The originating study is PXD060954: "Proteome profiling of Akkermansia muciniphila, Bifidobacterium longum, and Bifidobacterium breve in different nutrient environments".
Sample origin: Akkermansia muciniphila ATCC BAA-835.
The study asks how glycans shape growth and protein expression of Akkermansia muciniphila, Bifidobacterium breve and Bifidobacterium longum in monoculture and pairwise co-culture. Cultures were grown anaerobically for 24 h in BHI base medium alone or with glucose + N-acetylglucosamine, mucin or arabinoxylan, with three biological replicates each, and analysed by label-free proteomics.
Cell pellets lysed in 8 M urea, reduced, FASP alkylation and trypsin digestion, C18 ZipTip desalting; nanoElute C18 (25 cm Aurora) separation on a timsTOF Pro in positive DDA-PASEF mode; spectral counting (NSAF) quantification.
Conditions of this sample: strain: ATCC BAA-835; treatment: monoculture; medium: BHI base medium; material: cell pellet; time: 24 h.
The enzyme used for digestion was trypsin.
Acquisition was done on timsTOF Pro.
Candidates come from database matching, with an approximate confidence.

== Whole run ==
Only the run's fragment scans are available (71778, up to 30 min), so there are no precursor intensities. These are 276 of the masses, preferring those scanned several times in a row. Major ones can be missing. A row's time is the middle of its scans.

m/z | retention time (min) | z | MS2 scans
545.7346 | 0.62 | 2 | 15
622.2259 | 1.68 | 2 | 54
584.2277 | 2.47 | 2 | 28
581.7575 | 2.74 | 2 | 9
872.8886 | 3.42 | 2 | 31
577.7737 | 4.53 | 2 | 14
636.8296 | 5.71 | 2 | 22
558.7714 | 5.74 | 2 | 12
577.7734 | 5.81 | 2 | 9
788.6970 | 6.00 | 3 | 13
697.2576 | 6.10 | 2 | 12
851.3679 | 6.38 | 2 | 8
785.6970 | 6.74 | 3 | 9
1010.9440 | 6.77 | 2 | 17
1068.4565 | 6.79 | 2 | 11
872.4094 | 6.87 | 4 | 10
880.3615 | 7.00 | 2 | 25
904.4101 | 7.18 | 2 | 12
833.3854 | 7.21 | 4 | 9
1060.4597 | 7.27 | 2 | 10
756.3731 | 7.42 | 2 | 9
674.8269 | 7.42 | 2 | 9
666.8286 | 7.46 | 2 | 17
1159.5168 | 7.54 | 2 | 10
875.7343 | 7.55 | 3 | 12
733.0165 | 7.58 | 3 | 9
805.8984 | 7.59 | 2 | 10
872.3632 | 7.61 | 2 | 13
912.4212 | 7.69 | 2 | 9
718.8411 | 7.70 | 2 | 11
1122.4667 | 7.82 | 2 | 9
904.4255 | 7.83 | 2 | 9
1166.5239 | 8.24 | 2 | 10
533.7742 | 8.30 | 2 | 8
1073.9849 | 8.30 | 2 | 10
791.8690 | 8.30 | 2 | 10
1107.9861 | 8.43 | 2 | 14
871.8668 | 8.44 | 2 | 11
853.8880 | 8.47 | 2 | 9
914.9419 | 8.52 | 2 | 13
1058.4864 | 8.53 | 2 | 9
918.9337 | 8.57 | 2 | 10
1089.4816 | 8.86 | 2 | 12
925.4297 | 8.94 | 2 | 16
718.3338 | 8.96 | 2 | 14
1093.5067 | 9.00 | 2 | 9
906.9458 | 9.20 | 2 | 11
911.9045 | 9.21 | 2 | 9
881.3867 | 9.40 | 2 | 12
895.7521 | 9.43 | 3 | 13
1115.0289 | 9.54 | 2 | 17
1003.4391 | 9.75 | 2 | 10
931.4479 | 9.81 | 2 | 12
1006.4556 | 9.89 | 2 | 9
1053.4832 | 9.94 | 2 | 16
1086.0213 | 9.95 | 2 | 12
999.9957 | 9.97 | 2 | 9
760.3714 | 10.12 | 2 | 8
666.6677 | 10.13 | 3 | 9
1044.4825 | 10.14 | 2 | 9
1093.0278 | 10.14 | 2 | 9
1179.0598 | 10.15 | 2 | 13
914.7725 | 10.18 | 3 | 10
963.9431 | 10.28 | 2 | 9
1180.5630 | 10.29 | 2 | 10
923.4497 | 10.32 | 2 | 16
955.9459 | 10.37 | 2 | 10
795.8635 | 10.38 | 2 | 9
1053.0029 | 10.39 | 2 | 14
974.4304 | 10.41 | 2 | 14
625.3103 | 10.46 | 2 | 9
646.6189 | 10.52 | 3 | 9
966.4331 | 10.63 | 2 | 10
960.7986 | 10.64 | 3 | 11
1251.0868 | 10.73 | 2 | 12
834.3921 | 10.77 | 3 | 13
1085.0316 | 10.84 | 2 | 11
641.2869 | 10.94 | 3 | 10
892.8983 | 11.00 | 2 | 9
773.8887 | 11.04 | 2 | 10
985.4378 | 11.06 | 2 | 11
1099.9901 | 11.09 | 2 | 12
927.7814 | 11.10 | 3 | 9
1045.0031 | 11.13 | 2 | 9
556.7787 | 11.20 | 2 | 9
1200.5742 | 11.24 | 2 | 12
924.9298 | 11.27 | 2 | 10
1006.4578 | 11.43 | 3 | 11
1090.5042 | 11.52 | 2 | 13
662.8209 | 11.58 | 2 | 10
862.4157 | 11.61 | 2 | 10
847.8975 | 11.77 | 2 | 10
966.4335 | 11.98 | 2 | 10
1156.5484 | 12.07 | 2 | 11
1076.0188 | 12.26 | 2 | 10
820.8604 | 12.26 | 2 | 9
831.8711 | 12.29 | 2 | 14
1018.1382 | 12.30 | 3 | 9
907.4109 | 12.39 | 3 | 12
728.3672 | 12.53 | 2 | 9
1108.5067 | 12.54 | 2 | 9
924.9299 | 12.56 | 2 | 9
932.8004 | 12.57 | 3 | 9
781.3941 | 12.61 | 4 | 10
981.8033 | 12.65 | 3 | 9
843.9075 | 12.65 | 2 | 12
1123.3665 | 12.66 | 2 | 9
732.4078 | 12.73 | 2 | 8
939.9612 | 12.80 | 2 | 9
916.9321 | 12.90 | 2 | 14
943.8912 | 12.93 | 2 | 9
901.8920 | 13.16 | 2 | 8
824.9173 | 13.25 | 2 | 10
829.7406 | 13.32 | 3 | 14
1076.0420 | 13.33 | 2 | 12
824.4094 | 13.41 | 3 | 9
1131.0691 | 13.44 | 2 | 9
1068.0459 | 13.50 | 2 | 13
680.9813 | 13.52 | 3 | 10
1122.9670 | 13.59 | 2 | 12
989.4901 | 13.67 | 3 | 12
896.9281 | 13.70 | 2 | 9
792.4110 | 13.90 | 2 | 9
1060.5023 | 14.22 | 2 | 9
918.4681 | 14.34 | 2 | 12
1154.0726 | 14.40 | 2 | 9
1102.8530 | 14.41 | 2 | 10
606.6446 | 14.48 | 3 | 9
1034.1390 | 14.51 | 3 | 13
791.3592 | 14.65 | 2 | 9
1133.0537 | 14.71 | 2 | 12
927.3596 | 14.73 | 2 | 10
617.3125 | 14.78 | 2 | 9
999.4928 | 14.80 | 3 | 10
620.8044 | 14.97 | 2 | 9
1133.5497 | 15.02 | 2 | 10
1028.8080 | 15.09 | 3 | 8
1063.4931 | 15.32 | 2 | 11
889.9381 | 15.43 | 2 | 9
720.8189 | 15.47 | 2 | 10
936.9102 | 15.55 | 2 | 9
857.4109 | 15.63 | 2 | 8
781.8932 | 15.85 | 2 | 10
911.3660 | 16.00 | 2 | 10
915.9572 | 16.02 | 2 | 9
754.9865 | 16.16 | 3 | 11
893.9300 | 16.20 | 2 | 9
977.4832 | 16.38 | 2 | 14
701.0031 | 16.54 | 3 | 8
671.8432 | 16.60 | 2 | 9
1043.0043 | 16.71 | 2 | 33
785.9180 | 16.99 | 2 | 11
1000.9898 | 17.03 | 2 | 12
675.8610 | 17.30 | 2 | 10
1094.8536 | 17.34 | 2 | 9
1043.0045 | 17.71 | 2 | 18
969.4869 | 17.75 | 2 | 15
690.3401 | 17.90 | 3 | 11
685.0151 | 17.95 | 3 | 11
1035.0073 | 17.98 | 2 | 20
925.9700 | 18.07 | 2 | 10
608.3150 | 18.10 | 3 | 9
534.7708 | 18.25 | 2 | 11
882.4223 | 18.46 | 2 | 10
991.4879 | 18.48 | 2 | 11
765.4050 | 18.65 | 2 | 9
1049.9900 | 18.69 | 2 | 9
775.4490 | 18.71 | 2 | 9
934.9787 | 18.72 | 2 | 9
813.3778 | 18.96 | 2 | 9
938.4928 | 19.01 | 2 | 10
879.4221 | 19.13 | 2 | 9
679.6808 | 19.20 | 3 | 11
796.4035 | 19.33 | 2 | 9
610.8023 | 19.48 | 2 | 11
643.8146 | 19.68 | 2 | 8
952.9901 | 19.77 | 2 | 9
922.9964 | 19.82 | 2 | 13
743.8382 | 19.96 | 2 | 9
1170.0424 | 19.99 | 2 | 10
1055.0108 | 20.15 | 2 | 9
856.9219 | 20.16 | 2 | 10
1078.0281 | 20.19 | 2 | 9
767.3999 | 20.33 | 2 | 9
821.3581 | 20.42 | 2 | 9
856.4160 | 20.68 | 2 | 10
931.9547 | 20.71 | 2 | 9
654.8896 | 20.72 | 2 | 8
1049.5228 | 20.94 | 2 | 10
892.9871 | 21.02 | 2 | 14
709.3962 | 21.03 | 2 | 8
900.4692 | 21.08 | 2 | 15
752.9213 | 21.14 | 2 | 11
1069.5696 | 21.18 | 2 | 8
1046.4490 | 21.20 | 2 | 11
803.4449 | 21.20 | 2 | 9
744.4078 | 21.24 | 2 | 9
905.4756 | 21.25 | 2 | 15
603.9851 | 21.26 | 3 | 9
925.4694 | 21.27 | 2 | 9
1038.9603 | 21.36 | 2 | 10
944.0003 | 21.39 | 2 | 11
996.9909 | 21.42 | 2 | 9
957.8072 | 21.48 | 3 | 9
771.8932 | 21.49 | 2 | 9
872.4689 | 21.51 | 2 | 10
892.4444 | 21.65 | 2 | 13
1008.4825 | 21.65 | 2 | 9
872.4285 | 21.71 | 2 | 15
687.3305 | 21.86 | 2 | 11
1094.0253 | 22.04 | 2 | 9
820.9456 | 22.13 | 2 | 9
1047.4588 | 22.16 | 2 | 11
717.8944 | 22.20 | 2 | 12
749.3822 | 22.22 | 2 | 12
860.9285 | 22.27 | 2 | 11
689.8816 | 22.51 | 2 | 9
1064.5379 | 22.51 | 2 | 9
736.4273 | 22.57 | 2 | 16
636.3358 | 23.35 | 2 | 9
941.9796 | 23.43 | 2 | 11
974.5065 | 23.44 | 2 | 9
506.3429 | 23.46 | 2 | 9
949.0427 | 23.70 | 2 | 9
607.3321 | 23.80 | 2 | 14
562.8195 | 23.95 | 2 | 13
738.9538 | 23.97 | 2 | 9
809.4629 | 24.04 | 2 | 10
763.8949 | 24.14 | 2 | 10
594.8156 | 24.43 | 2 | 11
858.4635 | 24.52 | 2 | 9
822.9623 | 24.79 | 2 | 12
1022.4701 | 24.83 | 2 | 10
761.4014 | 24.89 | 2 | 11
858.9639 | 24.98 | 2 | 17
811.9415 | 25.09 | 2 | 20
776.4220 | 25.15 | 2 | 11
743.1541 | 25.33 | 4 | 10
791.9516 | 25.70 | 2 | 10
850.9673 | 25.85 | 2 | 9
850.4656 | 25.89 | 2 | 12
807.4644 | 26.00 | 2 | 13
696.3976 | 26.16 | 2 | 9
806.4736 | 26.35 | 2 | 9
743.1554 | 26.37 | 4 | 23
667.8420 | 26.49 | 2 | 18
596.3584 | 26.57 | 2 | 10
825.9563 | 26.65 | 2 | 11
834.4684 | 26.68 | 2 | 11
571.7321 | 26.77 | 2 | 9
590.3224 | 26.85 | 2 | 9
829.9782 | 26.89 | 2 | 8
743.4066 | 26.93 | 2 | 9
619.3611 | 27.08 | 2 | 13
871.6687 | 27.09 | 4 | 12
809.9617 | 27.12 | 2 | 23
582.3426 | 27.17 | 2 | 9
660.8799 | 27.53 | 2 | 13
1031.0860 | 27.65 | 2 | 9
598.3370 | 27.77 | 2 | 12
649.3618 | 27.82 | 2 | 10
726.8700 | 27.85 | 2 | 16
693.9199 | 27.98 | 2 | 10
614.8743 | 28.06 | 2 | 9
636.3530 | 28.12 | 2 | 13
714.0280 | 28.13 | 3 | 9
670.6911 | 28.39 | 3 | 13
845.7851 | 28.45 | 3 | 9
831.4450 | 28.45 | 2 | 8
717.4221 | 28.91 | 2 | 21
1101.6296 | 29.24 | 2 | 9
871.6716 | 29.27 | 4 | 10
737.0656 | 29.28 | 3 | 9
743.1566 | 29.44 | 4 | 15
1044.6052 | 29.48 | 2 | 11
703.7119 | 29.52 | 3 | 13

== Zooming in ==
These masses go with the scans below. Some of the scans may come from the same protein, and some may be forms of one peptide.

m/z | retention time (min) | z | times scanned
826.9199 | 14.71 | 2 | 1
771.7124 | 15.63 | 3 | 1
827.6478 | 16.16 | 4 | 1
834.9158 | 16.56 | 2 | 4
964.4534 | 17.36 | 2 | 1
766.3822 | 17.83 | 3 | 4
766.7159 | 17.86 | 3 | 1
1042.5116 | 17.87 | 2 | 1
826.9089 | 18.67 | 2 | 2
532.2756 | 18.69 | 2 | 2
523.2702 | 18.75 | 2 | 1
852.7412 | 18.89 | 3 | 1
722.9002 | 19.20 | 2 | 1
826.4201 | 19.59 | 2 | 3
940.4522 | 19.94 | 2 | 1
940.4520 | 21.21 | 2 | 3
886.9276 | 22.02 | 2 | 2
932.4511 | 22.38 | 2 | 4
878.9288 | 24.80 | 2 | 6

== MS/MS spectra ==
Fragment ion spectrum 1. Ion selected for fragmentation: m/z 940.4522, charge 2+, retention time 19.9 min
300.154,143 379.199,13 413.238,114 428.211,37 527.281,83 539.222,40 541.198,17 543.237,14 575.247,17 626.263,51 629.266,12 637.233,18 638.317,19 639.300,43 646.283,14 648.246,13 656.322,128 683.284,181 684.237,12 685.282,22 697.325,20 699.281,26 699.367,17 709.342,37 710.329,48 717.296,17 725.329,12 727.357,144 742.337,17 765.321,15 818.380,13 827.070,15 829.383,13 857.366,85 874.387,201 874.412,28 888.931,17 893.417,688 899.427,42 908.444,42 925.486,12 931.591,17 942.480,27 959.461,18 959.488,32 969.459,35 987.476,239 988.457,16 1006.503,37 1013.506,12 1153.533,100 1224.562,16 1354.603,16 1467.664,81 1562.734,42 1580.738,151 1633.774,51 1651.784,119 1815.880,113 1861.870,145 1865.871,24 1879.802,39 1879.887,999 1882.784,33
Match: DLALNEAM[+15.9949]IPLGSC[+57.0215]TMK (prob. 99%)
From: Glycine dehydrogenase (decarboxylating) (gcvP, B2UNH4)
Fragment annotation:
mz,ion
300.154,b3+
379.199,y3+
413.238,b4+
428.211,int. ALNE
527.281,b5+
539.222,y4+
626.263,y5+
638.317,b6-H2O+
639.300,b6-NH3+
656.322,b6+
683.284,y6+
699.367,a7+
709.342,b7-H2O+
710.329,b7-NH3+
725.329,y13-H2O++
727.357,b7+
857.366,b8-NH3+
874.387,b8+
874.412,y16-NH3++
893.417,y8+
908.444,precursor-CH4SO++
959.488,a9+
969.459,b9-H2O+
987.476,b9+
1006.503,y9+
1153.533,y10+
1224.562,y11+
1467.664,y13+
1562.734,y14-H2O+
1580.738,y14+
1633.774,y15-H2O+
1651.784,y15+
1879.887,precursor+

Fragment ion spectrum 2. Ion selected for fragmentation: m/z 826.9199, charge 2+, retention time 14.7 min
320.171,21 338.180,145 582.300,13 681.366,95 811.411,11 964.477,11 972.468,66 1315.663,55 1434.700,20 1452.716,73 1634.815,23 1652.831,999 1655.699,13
Match: SLHPFVPADQSEGIR (prob. 90%)
From: Glycine dehydrogenase (decarboxylating) (gcvP, B2UNH4)
Fragment annotation:
mz,ion
320.171,b3-H2O+
338.180,b3+
582.300,b5+
681.366,b6+
964.477,b9+
972.468,y9+
1315.663,y12+
1434.700,y13-H2O+
1452.716,y13+
1652.831,precursor+

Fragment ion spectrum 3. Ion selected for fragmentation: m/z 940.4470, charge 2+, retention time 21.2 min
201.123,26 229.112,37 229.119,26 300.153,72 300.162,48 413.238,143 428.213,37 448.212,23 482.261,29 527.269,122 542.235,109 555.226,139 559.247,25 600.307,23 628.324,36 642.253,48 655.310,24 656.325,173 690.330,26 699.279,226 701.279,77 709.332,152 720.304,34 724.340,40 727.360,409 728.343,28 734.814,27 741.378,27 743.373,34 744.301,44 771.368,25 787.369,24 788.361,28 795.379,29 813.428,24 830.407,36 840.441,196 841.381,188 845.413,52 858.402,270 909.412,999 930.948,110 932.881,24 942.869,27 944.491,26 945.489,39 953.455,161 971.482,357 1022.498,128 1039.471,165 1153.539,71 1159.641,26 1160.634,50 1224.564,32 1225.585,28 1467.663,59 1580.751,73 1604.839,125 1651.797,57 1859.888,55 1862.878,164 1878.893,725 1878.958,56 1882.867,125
The same precursor as scan 1. A modification may sit on another residue here, which would move the fragments between the two sites. Recurring here: scan 1's b4+, b6+, b7+, y10+, y11+, y13+, y14+ and y15+.
Match: DLALNEAMIPLGSC[+57.0215]TM[+15.9949]K (prob. 99%)
From: Glycine dehydrogenase (decarboxylating) (gcvP, B2UNH4)
Fragment annotation:
mz,ion
201.123,a2+
229.119,b2+
300.153,b3+
413.238,b4+
428.213,int. ALNE
555.226,y4+
628.324,a6+
642.253,y5+
656.325,b6+
699.279,y6+
727.360,b7+
830.407,a8+
841.381,b8-NH3+
845.413,y8-CH4SO+
858.402,b8+
909.412,y8+
971.482,b9+
1022.498,y9+
1153.539,y10+
1224.564,y11+
1467.663,y13+
1580.751,y14+
1651.797,y15+
Probably co-isolated: VVEAEAQIPM[+15.9949]AMAEAFR (2+, m/z 939.96): y6+ 724.340, y7+ 795.379, b8+ 840.441, y9+ 1039.471

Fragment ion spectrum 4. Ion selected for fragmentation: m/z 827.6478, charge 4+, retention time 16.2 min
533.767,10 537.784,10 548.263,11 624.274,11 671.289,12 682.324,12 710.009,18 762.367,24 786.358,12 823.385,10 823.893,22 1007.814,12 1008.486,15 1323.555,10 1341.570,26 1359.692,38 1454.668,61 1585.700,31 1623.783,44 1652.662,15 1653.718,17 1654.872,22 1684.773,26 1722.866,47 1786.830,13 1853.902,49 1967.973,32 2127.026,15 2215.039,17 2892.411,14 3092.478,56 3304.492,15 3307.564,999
Match: SQAEAHKDNLSC[+57.0215]IMVTYPSTHGVYEQTIK (prob. 90%)
From: Glycine dehydrogenase (decarboxylating) (gcvP, B2UNH4)
Fragment annotation:
mz,ion
537.784,y9++
624.274,b6+
671.289,b12++
823.385,precursor-NH3++++
1007.814,y26+++
1323.555,b12-H2O+
1341.570,b12+
1359.692,y12+
1454.668,b13+
1585.700,b14+
1623.783,y14+
1684.773,b15+
1722.866,y15+
1853.902,y16+
2127.026,y18+
2892.411,y25+
3092.478,y27+
3307.564,precursor+

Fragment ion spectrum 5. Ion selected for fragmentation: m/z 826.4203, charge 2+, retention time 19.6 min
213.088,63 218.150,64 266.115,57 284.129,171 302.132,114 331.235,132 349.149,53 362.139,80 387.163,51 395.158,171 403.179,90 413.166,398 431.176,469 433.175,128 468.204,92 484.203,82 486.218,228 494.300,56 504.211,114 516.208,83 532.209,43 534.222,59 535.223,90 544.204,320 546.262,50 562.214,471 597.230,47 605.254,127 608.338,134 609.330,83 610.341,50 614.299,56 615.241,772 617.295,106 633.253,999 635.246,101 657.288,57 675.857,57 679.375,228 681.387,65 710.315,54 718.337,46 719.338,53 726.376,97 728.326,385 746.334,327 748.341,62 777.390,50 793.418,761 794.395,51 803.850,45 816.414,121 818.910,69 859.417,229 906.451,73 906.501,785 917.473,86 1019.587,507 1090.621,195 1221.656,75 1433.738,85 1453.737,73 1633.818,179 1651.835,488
Match: EATEMAILNANYIAK (prob. 99%)
From: Glycine dehydrogenase (decarboxylating) (gcvP, B2UNH4)
Fragment annotation:
mz,ion
218.150,y2+
284.129,b3-H2O+
302.132,b3+
331.235,y3+
349.149,int. ANY
362.139,int. TEM
403.179,a4+
413.166,b4-H2O+
431.176,b4+
433.175,int. ATEM
494.300,y4+
534.222,a5+
544.204,b5-H2O+
562.214,b5+
605.254,a6+
608.338,y5+
615.241,b6-H2O+
633.253,b6+
675.857,y12++
679.375,y6+
718.337,a7+
726.376,y13++
728.326,b7-H2O+
746.334,b7+
793.418,y7+
859.417,b8+
906.501,y8+
1019.587,y9+
1090.621,y10+
1221.656,y11+
1433.738,y13-H2O+
1651.835,precursor+

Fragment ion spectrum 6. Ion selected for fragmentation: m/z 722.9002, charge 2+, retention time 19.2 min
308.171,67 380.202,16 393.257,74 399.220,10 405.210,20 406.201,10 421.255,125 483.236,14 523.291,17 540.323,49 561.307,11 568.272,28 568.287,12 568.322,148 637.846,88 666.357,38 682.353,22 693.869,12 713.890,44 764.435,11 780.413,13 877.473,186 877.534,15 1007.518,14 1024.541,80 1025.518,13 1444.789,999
Match: LGHLFPVLYSGNK (prob. 99%)
From: Glycine dehydrogenase (decarboxylating) (gcvP, B2UNH4)
Fragment annotation:
mz,ion
308.171,b3+
393.257,a4+
405.210,y4+
421.255,b4+
540.323,a5+
568.272,y5+
568.322,b5+
637.846,y11++
666.357,y12++
713.890,precursor-H2O++
764.435,b7+
780.413,y7+
877.473,y8+
877.534,b8+
1007.518,y9-NH3+
1024.541,y9+
1444.789,precursor+

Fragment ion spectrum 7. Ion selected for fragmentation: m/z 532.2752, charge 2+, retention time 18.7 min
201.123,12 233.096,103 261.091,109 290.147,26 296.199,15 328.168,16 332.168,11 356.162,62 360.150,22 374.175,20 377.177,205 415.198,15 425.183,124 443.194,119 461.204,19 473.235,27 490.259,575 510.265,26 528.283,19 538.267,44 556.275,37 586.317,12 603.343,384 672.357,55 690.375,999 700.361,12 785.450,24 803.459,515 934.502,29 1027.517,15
Match: EMLSILSDR (prob. 99%)
From: Glycine dehydrogenase (decarboxylating) (gcvP, B2UNH4)
Fragment annotation:
mz,ion
201.123,int. LS
233.096,a2+
261.091,b2+
290.147,y2+
356.162,b3-H2O+
360.150,y3-NH3+
374.175,b3+
377.177,y3+
443.194,b4-H2O+
461.204,b4+
473.235,y4-NH3+
490.259,y4+
556.275,b5-H2O+
586.317,y5-NH3+
603.343,y5+
672.357,y6-H2O+
690.375,y6+
785.450,y7-H2O+
803.459,y7+
934.502,y8+

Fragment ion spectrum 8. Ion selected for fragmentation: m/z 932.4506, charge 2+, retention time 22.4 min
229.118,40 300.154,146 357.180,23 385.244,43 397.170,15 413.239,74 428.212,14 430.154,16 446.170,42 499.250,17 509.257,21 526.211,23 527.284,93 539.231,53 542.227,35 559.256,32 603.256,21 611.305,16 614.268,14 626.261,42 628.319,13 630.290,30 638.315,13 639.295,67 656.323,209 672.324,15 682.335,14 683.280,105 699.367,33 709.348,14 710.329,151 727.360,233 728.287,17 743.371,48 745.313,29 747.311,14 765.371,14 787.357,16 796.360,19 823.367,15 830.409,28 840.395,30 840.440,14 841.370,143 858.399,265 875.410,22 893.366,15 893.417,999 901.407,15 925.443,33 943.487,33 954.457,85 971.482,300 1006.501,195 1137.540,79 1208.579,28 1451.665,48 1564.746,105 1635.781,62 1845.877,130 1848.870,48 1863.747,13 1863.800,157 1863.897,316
Against scan 3, this peptide measures about 15.99 Da lighter. Shared peaks include that scan's b2+, b3+, b4+, b6+, b7+, b8+ and b9+. Shifted by that mass: scan 3's y4+ to 539.231, y5+ to 626.261, y6+ to 683.280, y8+ to 893.417, y9+ to 1006.501.
Match: DLALNEAMIPLGSC[+57.0215]TMK (prob. 99%)
From: Glycine dehydrogenase (decarboxylating) (gcvP, B2UNH4)
Fragment annotation:
mz,ion
229.118,b2+
300.154,b3+
385.244,a4+
413.239,b4+
428.212,int. ALNE
446.170,int. NEAM
527.284,b5+
539.231,y4+
626.261,y5+
638.315,b6-H2O+
639.295,b6-NH3+
656.323,b6+
683.280,y6+
699.367,a7+
709.348,b7-H2O+
710.329,b7-NH3+
727.360,b7+
796.360,y7+
830.409,a8+
840.395,b8-H2O+
841.370,b8-NH3+
858.399,b8+
875.410,y8-H2O+
893.417,y8+
943.487,a9+
954.457,b9-NH3+
971.482,b9+
1006.501,y9+
1137.540,y10+
1208.579,y11+
1451.665,y13+
1564.746,y14+
1635.781,y15+
1863.897,precursor+

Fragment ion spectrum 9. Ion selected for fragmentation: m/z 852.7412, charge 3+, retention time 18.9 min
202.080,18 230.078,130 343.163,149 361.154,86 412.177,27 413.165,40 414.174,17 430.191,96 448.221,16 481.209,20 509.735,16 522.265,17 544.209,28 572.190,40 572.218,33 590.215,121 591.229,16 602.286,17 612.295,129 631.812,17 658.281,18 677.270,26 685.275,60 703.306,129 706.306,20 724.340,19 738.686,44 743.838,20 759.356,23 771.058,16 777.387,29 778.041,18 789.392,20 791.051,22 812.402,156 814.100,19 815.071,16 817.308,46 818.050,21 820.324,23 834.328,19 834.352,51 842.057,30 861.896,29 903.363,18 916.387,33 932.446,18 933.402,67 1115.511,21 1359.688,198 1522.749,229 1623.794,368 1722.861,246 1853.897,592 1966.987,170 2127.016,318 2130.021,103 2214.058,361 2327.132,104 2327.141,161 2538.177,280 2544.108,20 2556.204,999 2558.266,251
Relative to scan 4, this peptide measures about 751.36 Da lighter. Shared peaks include that scan's y12+, y14+, y15+, y16+ and y18+. Moved by the same mass: that scan's b12+ to 590.215 (b5+ here), b13+ to 703.306 (b6+ here), b14+ to 834.352 (b7+ here), b15+ to 933.402 (b8+ here).
Match: DNLSC[+57.0215]IMVTYPSTHGVYEQTIK (prob. 90%)
From: Glycine dehydrogenase (decarboxylating) (gcvP, B2UNH4)
Fragment annotation:
mz,ion
202.080,a2+
230.078,b2+
343.163,b3+
361.154,int. LSC[+57.0215]
412.177,b4-H2O+
413.165,b4-NH3+
430.191,b4+
572.218,b5-H2O+
590.215,b5+
631.812,y11++
703.306,b6+
738.686,y19+++
812.402,y14++
817.308,b7-NH3+
834.352,b7+
916.387,b8-NH3+
933.402,b8+
1359.688,y12+
1522.749,y13+
1623.794,y14+
1722.861,y15+
1853.897,y16+
1966.987,y17+
2127.016,y18+
2214.058,y19+
2327.141,y20+
2556.204,precursor+

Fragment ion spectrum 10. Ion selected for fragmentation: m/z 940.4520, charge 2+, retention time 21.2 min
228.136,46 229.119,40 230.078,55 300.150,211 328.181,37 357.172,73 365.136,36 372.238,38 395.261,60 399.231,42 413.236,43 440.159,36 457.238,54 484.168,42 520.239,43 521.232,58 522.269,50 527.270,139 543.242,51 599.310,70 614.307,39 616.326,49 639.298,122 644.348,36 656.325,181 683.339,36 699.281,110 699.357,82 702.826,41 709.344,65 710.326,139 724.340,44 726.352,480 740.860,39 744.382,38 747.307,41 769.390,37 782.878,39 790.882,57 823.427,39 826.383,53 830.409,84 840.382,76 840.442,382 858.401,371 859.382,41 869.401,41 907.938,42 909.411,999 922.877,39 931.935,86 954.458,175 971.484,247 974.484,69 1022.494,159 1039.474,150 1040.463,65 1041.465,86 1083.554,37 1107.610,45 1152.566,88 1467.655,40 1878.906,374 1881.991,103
The same precursor as scan 1. A modification may sit on another residue here, which would move the fragments between the two sites. Shared peaks include that scan's b3+, b4+, b6+ and y13+.
Match: DLALNEAMIPLGSC[+57.0215]TM[+15.9949]K (prob. 90%)
From: Glycine dehydrogenase (decarboxylating) (gcvP, B2UNH4)
Fragment annotation:
mz,ion
229.119,b2+
300.150,b3+
357.172,int. LNE
413.236,b4+
639.298,b6-NH3+
656.325,b6+
699.281,y6+
709.344,b7-H2O+
710.326,b7-NH3+
790.882,y14++
826.383,y15++
830.409,a8+
840.382,b8-H2O+
858.401,b8+
909.411,y8+
931.935,precursor-NH3++
954.458,b9-NH3+
971.484,b9+
1022.494,y9+
1467.655,y13+

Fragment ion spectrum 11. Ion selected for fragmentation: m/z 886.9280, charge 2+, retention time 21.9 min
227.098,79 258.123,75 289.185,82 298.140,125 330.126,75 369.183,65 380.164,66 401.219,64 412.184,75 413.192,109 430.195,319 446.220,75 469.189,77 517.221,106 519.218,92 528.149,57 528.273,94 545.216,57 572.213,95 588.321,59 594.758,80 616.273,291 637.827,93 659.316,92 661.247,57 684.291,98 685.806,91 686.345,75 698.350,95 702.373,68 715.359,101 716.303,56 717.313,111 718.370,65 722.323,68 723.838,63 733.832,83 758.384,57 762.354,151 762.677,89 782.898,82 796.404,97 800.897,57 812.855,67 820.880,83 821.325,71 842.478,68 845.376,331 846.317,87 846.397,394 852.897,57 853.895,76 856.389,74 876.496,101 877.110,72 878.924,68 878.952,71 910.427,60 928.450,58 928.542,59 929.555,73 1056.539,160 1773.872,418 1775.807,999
Match: LNAASEM[+15.9949]IPITWPEAN (prob. 75%)
From: Glycine dehydrogenase (decarboxylating) (gcvP, B2UNH4), if the peptide is right
Fragment annotation:
mz,ion
412.184,y4-H2O+
430.195,y4+
616.273,y5+
716.303,b7-NH3+
717.313,y6+
846.397,b8+
910.427,y8-NH3+
1056.539,b10+

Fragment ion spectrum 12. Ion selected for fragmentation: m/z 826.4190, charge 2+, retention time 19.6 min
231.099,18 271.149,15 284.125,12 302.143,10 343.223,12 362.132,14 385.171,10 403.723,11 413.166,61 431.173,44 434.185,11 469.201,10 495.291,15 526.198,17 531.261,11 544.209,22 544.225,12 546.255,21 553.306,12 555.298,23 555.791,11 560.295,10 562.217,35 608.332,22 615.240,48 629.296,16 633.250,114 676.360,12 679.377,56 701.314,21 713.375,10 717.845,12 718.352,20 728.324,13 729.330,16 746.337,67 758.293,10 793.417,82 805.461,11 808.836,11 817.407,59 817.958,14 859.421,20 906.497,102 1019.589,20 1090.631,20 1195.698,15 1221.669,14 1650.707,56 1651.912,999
The same precursor as scan 5 and at about the same time. Shared peaks include scan 5's b8+, y5+, y6+, y7+, y8+, y9+, y10+ and y11+.
Match: EATEMAILNANYIAK (prob. 99%)
From: Glycine dehydrogenase (decarboxylating) (gcvP, B2UNH4)
Fragment annotation:
mz,ion
284.125,b3-H2O+
413.166,b4-H2O+
431.173,b4+
544.209,b5-H2O+
562.217,b5+
608.332,y5+
615.240,b6-H2O+
633.250,b6+
679.377,y6+
728.324,b7-H2O+
746.337,b7+
793.417,y7+
817.407,precursor-H2O++
859.421,b8+
906.497,y8+
1019.589,y9+
1090.631,y10+
1221.669,y11+

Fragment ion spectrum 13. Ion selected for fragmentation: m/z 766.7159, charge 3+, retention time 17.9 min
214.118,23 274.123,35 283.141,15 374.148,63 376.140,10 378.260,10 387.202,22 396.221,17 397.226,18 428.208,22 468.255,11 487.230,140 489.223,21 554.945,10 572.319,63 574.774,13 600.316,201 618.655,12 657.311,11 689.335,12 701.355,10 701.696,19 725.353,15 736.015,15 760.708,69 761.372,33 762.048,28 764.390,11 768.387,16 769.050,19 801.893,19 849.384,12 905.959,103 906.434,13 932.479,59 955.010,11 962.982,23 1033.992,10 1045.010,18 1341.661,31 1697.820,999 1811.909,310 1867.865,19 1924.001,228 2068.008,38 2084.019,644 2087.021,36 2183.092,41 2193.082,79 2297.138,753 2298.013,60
Match: NVC[+57.0215]LIPTSAHGTNPASSAMAGLK selected as M+1 (prob. 90%)
From: Glycine dehydrogenase (decarboxylating) (gcvP, B2UNH4)
Fragment annotation:
mz,ion
214.118,b2+
274.123,int. C[+57.0215]L
283.141,int. NPA
374.148,b3+
387.202,int. C[+57.0215]LI
487.230,b4+
572.319,a5+
600.316,b5+
760.708,precursor-NH3+++
764.390,y8+
801.893,b16-H2O++
905.959,y19++
932.479,y10+
1033.992,y21-NH3++
1341.661,y14+
1697.820,y18+
1924.001,y20+
2084.019,y21+
2183.092,y22+
2297.138,precursor+

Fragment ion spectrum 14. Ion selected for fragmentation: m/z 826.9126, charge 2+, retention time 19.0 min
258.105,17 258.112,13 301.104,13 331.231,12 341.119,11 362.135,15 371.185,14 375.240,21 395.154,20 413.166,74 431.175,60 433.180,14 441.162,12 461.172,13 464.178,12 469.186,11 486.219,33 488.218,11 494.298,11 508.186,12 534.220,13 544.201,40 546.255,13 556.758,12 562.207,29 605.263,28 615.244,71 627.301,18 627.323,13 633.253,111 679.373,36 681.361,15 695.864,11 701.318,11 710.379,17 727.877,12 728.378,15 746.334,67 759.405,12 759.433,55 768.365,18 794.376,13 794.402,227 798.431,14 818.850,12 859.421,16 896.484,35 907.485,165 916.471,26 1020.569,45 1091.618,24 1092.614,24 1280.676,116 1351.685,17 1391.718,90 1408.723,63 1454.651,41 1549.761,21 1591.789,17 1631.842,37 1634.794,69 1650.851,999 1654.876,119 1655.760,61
Against scan 5, this peptide measures about 0.98 Da heavier. The peaks in common include that scan's b4+, b6+, b7+, b8+, y3+, y4+ and y6+. Shifted by that mass: scan 5's y7+ to 794.402, y8+ to 907.485, y9+ to 1020.569, y10+ to 1091.618.
Match: EATEMAILN[+0.9840]ANYIAK (prob. 95%)
From: Glycine dehydrogenase (decarboxylating) (gcvP, B2UNH4)
Fragment annotation:
mz,ion
331.231,y3+
362.135,int. TEM
413.166,b4-H2O+
431.175,b4+
464.178,int. N[+0.9840]ANY
494.298,y4+
544.201,b5-H2O+
615.244,b6-H2O+
633.253,b6+
679.373,y6+
746.334,b7+
794.402,y7+
859.421,b8+
907.485,y8+
1020.569,y9+
1091.618,y10+
1092.614,y10+ 13C
1351.685,y12+

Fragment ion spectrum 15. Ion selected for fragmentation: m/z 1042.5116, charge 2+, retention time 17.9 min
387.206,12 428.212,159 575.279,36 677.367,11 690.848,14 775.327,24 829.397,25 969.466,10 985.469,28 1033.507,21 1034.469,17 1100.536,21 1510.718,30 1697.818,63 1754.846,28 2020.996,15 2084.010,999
Match: C[+57.0215]LIPTSAHGTNPASSAMAGLK (prob. 60%)
From: Glycine dehydrogenase (decarboxylating) (gcvP, B2UNH4), if the peptide is right
Fragment annotation:
mz,ion
387.206,b3+
677.367,y7+
969.466,b20++
1033.507,precursor-H2O++
1697.818,y18+

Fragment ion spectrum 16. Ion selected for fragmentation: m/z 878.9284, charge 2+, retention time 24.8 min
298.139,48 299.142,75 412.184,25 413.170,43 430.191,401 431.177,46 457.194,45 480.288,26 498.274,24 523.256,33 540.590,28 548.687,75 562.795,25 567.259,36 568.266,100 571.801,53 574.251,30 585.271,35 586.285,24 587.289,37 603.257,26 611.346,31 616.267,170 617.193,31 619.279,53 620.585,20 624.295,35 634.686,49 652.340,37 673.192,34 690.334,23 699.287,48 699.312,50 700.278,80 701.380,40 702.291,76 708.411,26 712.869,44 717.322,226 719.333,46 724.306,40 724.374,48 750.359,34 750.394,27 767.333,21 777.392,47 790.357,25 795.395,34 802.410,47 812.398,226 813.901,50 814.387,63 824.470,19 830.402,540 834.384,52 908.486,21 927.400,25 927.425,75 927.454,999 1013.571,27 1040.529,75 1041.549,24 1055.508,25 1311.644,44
Match: LNAASEMIPITWPEAN (prob. 90%)
From: Glycine dehydrogenase (decarboxylating) (gcvP, B2UNH4)
Fragment annotation:
mz,ion
298.139,int. PEA
412.184,y4-H2O+
413.170,y4-NH3+
430.191,y4+
568.266,b6-H2O+
586.285,b6+
616.267,y5+
699.312,b7-H2O+
717.322,b7+
802.410,a8+
812.398,b8-H2O+
830.402,b8+
927.454,b9+
1040.529,b10+

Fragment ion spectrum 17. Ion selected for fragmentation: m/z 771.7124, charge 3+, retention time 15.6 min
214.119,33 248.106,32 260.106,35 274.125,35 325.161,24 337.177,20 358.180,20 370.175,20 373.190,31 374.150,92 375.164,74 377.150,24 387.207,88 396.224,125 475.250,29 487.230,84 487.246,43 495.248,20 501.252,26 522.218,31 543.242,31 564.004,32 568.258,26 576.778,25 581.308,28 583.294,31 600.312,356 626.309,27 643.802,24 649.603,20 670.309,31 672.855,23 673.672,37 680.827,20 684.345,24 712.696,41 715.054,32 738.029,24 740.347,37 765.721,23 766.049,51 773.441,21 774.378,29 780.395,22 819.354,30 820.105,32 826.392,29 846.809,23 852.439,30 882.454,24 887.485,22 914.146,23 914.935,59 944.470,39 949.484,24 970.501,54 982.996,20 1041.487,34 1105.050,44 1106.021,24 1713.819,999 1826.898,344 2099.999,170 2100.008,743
Match: NVC[+57.0215]LIPTSAHGTNPASSAM[+15.9949]AGLK (prob. 90%)
From: Glycine dehydrogenase (decarboxylating) (gcvP, B2UNH4)
Fragment annotation:
mz,ion
214.119,b2+
260.106,int. VC[+57.0215]
373.190,int. VC[+57.0215]L
374.150,b3+
377.150,int. SAM[+15.9949]A
387.207,int. C[+57.0215]LI
487.230,b4+
583.294,b5-NH3+
600.312,b5+
626.309,b12++
765.721,precursor-H2O+++
766.049,precursor-NH3+++
780.395,y8+
970.501,y20++
1713.819,y18+
1826.898,y19+
2100.008,y21+

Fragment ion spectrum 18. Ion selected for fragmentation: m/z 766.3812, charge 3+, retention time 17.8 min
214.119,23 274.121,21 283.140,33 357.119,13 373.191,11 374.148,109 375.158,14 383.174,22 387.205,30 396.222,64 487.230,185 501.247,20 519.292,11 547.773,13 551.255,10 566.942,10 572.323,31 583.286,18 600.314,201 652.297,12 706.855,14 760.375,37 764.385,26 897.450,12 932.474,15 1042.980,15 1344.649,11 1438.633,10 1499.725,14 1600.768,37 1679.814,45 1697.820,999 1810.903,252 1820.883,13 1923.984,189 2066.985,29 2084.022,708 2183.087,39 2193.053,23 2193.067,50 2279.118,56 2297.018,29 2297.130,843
Compared with scan 17, the neutral mass is about 15.99 Da lighter. Shared peaks include scan 17's b2+, b3+, b4+ and b5+. Shifted by that mass: that scan's y8+ to 764.385, y18+ to 1697.820, y19+ to 1810.903, y21+ to 2084.022.
Match: NVC[+57.0215]LIPTSAHGTNPASSAMAGLK (prob. 99%)
From: Glycine dehydrogenase (decarboxylating) (gcvP, B2UNH4)
Fragment annotation:
mz,ion
214.119,b2+
274.121,int. C[+57.0215]L
283.140,int. NPA
357.119,b3-NH3+
373.191,int. VC[+57.0215]L
374.148,b3+
387.205,int. C[+57.0215]LI
487.230,b4+
519.292,y5+
551.255,int. PTSAHG
572.323,a5+
583.286,b5-NH3+
600.314,b5+
706.855,y15++
760.375,precursor-H2O+++
764.385,y8+
897.450,y19-NH3++
932.474,y10+
1499.725,y16+
1600.768,y17+
1679.814,y18-H2O+
1697.820,y18+
1810.903,y19+
1923.984,y20+
2066.985,y21-NH3+
2084.022,y21+
2183.087,y22+
2297.130,precursor+

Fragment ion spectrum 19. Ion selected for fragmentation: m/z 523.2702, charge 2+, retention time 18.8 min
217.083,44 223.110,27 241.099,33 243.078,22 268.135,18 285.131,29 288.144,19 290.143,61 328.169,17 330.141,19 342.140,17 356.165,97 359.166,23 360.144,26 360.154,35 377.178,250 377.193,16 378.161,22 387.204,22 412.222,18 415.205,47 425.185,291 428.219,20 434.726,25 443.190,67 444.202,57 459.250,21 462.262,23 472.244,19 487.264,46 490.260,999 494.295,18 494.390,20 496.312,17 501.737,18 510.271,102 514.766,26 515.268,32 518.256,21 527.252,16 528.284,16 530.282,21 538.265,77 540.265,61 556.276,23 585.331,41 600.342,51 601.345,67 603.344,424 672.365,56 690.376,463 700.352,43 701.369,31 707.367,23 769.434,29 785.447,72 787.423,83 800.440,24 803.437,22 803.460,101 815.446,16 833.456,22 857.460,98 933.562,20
Relative to scan 7, this peptide measures about 18.01 Da lighter. The peaks in common include that scan's y2+, y3+, y4+, y5+, y6+ and y7+. Shifted by that mass: that scan's b2+ to 243.078, b3+ to 356.165, b4+ to 443.190.
Match: [-18.0106]-EMLSILSDR (prob. 75%)
From: Glycine dehydrogenase (decarboxylating) (gcvP, B2UNH4), if the peptide is right
Fragment annotation:
mz,ion
243.078,b2+
290.143,y2+
328.169,a3+
356.165,b3+
359.166,y3-H2O+
360.154,y3-NH3+
377.178,y3+
425.185,b4-H2O+
443.190,b4+
459.250,y8-NH3++
472.244,y4-H2O+
490.260,y4+
514.766,precursor-NH3++
515.268,precursor-NH3++ 13C
528.284,a5+
538.265,b5-H2O+
556.276,b5+
585.331,y5-H2O+
603.344,y5+
672.365,y6-H2O+
690.376,y6+
785.447,y7-H2O+
803.460,y7+

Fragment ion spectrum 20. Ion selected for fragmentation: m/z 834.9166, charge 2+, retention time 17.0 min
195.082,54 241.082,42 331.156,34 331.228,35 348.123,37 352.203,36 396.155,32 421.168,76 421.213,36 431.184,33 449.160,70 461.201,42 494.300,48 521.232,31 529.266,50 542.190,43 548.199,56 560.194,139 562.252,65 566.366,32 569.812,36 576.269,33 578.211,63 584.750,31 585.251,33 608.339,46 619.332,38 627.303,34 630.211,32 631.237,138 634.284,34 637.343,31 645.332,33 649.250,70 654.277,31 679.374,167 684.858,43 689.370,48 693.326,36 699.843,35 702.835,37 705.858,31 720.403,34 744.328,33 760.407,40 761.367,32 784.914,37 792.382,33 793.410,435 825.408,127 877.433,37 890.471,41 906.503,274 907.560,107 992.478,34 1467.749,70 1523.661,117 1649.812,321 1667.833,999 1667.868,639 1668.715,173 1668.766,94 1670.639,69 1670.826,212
Match: EATEM[+15.9949]AILNANYIAK selected as M+1 (prob. 99%)
From: Glycine dehydrogenase (decarboxylating) (gcvP, B2UNH4)
Fragment annotation:
mz,ion
331.228,y3+
348.123,int. EM[+15.9949]A
431.184,b4+
494.300,y4+
560.194,b5-H2O+
578.211,b5+
585.251,b6-CH4SO+
608.339,y5+
619.332,y11++
631.237,b6-H2O+
649.250,b6+
679.374,y6+
744.328,b7-H2O+
793.410,y7+
825.408,precursor-H2O++
906.503,y8+
1467.749,y13+
1667.833,precursor+

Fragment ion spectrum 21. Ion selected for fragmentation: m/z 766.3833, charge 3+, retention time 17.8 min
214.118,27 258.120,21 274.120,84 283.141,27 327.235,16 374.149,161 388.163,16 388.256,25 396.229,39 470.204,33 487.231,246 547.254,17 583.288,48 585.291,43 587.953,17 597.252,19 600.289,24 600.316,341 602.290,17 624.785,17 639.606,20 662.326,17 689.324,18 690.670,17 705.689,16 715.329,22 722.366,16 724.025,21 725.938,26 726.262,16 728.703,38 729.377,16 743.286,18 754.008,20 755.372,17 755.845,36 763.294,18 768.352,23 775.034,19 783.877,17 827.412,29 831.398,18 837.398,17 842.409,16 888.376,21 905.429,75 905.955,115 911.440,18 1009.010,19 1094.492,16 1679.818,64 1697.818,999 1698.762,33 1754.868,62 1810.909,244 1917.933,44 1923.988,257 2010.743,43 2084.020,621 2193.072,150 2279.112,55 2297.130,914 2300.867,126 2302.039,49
The same precursor as scan 18 and at about the same time. Shared peaks include that scan's b2+, b3+, b4+, b5+, y18+, y19+, y20+ and y21+.
Match: NVC[+57.0215]LIPTSAHGTNPASSAMAGLK (prob. 60%)
From: Glycine dehydrogenase (decarboxylating) (gcvP, B2UNH4), if the peptide is right
Fragment annotation:
mz,ion
214.118,b2+
274.120,int. C[+57.0215]L
283.141,int. NPA
374.149,b3+
388.256,y4+
470.204,b4-NH3+
487.231,b4+
583.288,b5-NH3+
600.316,b5+
662.326,y14-H2O++
905.955,y19++
1679.818,y18-H2O+
1697.818,y18+
1810.909,y19+
1923.988,y20+
2084.020,y21+
2297.130,precursor+

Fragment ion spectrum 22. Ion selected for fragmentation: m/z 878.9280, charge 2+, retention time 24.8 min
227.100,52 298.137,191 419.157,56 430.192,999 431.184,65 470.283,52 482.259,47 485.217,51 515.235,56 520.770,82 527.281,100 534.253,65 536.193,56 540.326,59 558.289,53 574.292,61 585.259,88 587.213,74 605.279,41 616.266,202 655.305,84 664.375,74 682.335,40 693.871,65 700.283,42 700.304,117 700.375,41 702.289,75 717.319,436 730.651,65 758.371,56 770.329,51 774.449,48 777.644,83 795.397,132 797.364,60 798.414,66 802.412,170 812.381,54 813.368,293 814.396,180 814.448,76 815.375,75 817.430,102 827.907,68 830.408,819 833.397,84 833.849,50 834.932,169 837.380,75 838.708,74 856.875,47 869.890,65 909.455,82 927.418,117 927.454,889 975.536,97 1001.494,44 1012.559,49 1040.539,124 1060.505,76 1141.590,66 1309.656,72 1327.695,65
Same precursor as scan 16 and at about the same time. Recurring here: that scan's b7+, b8+, b9+, b10+, y4+ and y5+.
Match: LNAASEMIPITWPEAN (prob. 75%)
From: Glycine dehydrogenase (decarboxylating) (gcvP, B2UNH4), if the peptide is right
Fragment annotation:
mz,ion
227.100,int. PE
298.137,int. PEA
419.157,int. ASEM
430.192,y4+
616.266,y5+
700.304,b7-NH3+
717.319,b7+
802.412,a8+
812.381,b8-H2O+
813.368,b8-NH3+
830.408,b8+
909.455,b9-H2O+
927.454,b9+
1040.539,b10+
1141.590,b11+
1309.656,b12-H2O+

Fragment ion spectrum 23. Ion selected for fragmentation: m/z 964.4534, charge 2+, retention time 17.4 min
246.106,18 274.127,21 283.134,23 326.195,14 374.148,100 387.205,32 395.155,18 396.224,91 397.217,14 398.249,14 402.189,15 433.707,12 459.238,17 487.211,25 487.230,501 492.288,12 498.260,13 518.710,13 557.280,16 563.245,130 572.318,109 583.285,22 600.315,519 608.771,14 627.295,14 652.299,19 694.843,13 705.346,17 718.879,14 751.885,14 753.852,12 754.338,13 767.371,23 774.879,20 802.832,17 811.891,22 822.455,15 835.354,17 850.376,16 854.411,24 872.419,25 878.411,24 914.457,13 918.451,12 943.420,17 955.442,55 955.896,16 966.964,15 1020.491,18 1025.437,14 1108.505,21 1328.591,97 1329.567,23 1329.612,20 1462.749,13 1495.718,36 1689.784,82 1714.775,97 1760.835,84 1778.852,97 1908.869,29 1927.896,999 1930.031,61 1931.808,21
Compared with scan 18, this peptide measures about 369.23 Da lighter. Shared peaks include scan 18's b3+, b4+ and b5+. Moved by the same mass: that scan's y8+ to 395.155 (y4+ here), y10+ to 563.245 (y6+ here), y18+ to 1328.591 (y14+ here), y21+ to 1714.775 (y17+ here).
Match: NVC[+57.0215]LIPTSAHGTNPASSAM (prob. 99%)
From: Glycine dehydrogenase (decarboxylating) (gcvP, B2UNH4)
Fragment annotation:
mz,ion
246.106,int. ASS
374.148,b3+
387.205,int. C[+57.0215]LI
395.155,y4+
459.238,a4+
487.230,b4+
563.245,y6+
572.318,a5+
583.285,b5-NH3+
600.315,b5+
767.371,b15++
835.354,y9+
854.411,b17++
955.442,precursor-H2O++
1025.437,y11-H2O+
1328.591,y14+
1689.784,b17-H2O+
1714.775,y17+
1760.835,b18-H2O+
1778.852,b18+
1927.896,precursor+

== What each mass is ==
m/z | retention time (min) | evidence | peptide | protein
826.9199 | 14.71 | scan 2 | SLHPFVPADQSEGIR | gcvP
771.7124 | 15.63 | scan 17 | NVC[+57.0215]LIPTSAHGTNPASSAM[+15.9949]AGLK | gcvP
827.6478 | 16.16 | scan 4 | SQAEAHKDNLSC[+57.0215]IMVTYPSTHGVYEQTIK | gcvP
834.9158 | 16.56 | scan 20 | EATEM[+15.9949]AILNANYIAK selected as M+1 | gcvP
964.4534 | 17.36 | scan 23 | NVC[+57.0215]LIPTSAHGTNPASSAM | gcvP
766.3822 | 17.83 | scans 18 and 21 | NVC[+57.0215]LIPTSAHGTNPASSAMAGLK | gcvP
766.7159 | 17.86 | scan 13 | NVC[+57.0215]LIPTSAHGTNPASSAMAGLK selected as M+1 | gcvP
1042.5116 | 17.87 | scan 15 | C[+57.0215]LIPTSAHGTNPASSAMAGLK (uncertain) | gcvP, if the peptide is right
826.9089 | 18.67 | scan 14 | EATEMAILN[+0.9840]ANYIAK | gcvP
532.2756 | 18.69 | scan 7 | EMLSILSDR | gcvP
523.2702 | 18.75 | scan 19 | [-18.0106]-EMLSILSDR (uncertain) | gcvP, if the peptide is right
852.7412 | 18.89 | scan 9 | DNLSC[+57.0215]IMVTYPSTHGVYEQTIK | gcvP
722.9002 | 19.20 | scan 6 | LGHLFPVLYSGNK | gcvP
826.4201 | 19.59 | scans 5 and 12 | EATEMAILNANYIAK | gcvP
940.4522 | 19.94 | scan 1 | DLALNEAM[+15.9949]IPLGSC[+57.0215]TMK | gcvP
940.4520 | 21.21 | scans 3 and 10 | DLALNEAMIPLGSC[+57.0215]TM[+15.9949]K | gcvP
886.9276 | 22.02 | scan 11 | LNAASEM[+15.9949]IPITWPEAN (uncertain) | gcvP, if the peptide is right
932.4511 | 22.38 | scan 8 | DLALNEAMIPLGSC[+57.0215]TMK | gcvP
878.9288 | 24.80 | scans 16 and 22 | LNAASEMIPITWPEAN | gcvP

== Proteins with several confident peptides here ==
- Scans 1, 2, 3, 4, 5, 6, 7, 8, 9, 10, 12, 13, 14, 16, 17, 18, 20 and 23: 10 peptides of Glycine dehydrogenase (decarboxylating) (gcvP, B2UNH4). These scans cover residues 487-543, 584-606, 625-653, 763-777 and 779-791 of its 948 residues. Scans 11, 15, 19, 21 and 22 may belong here too.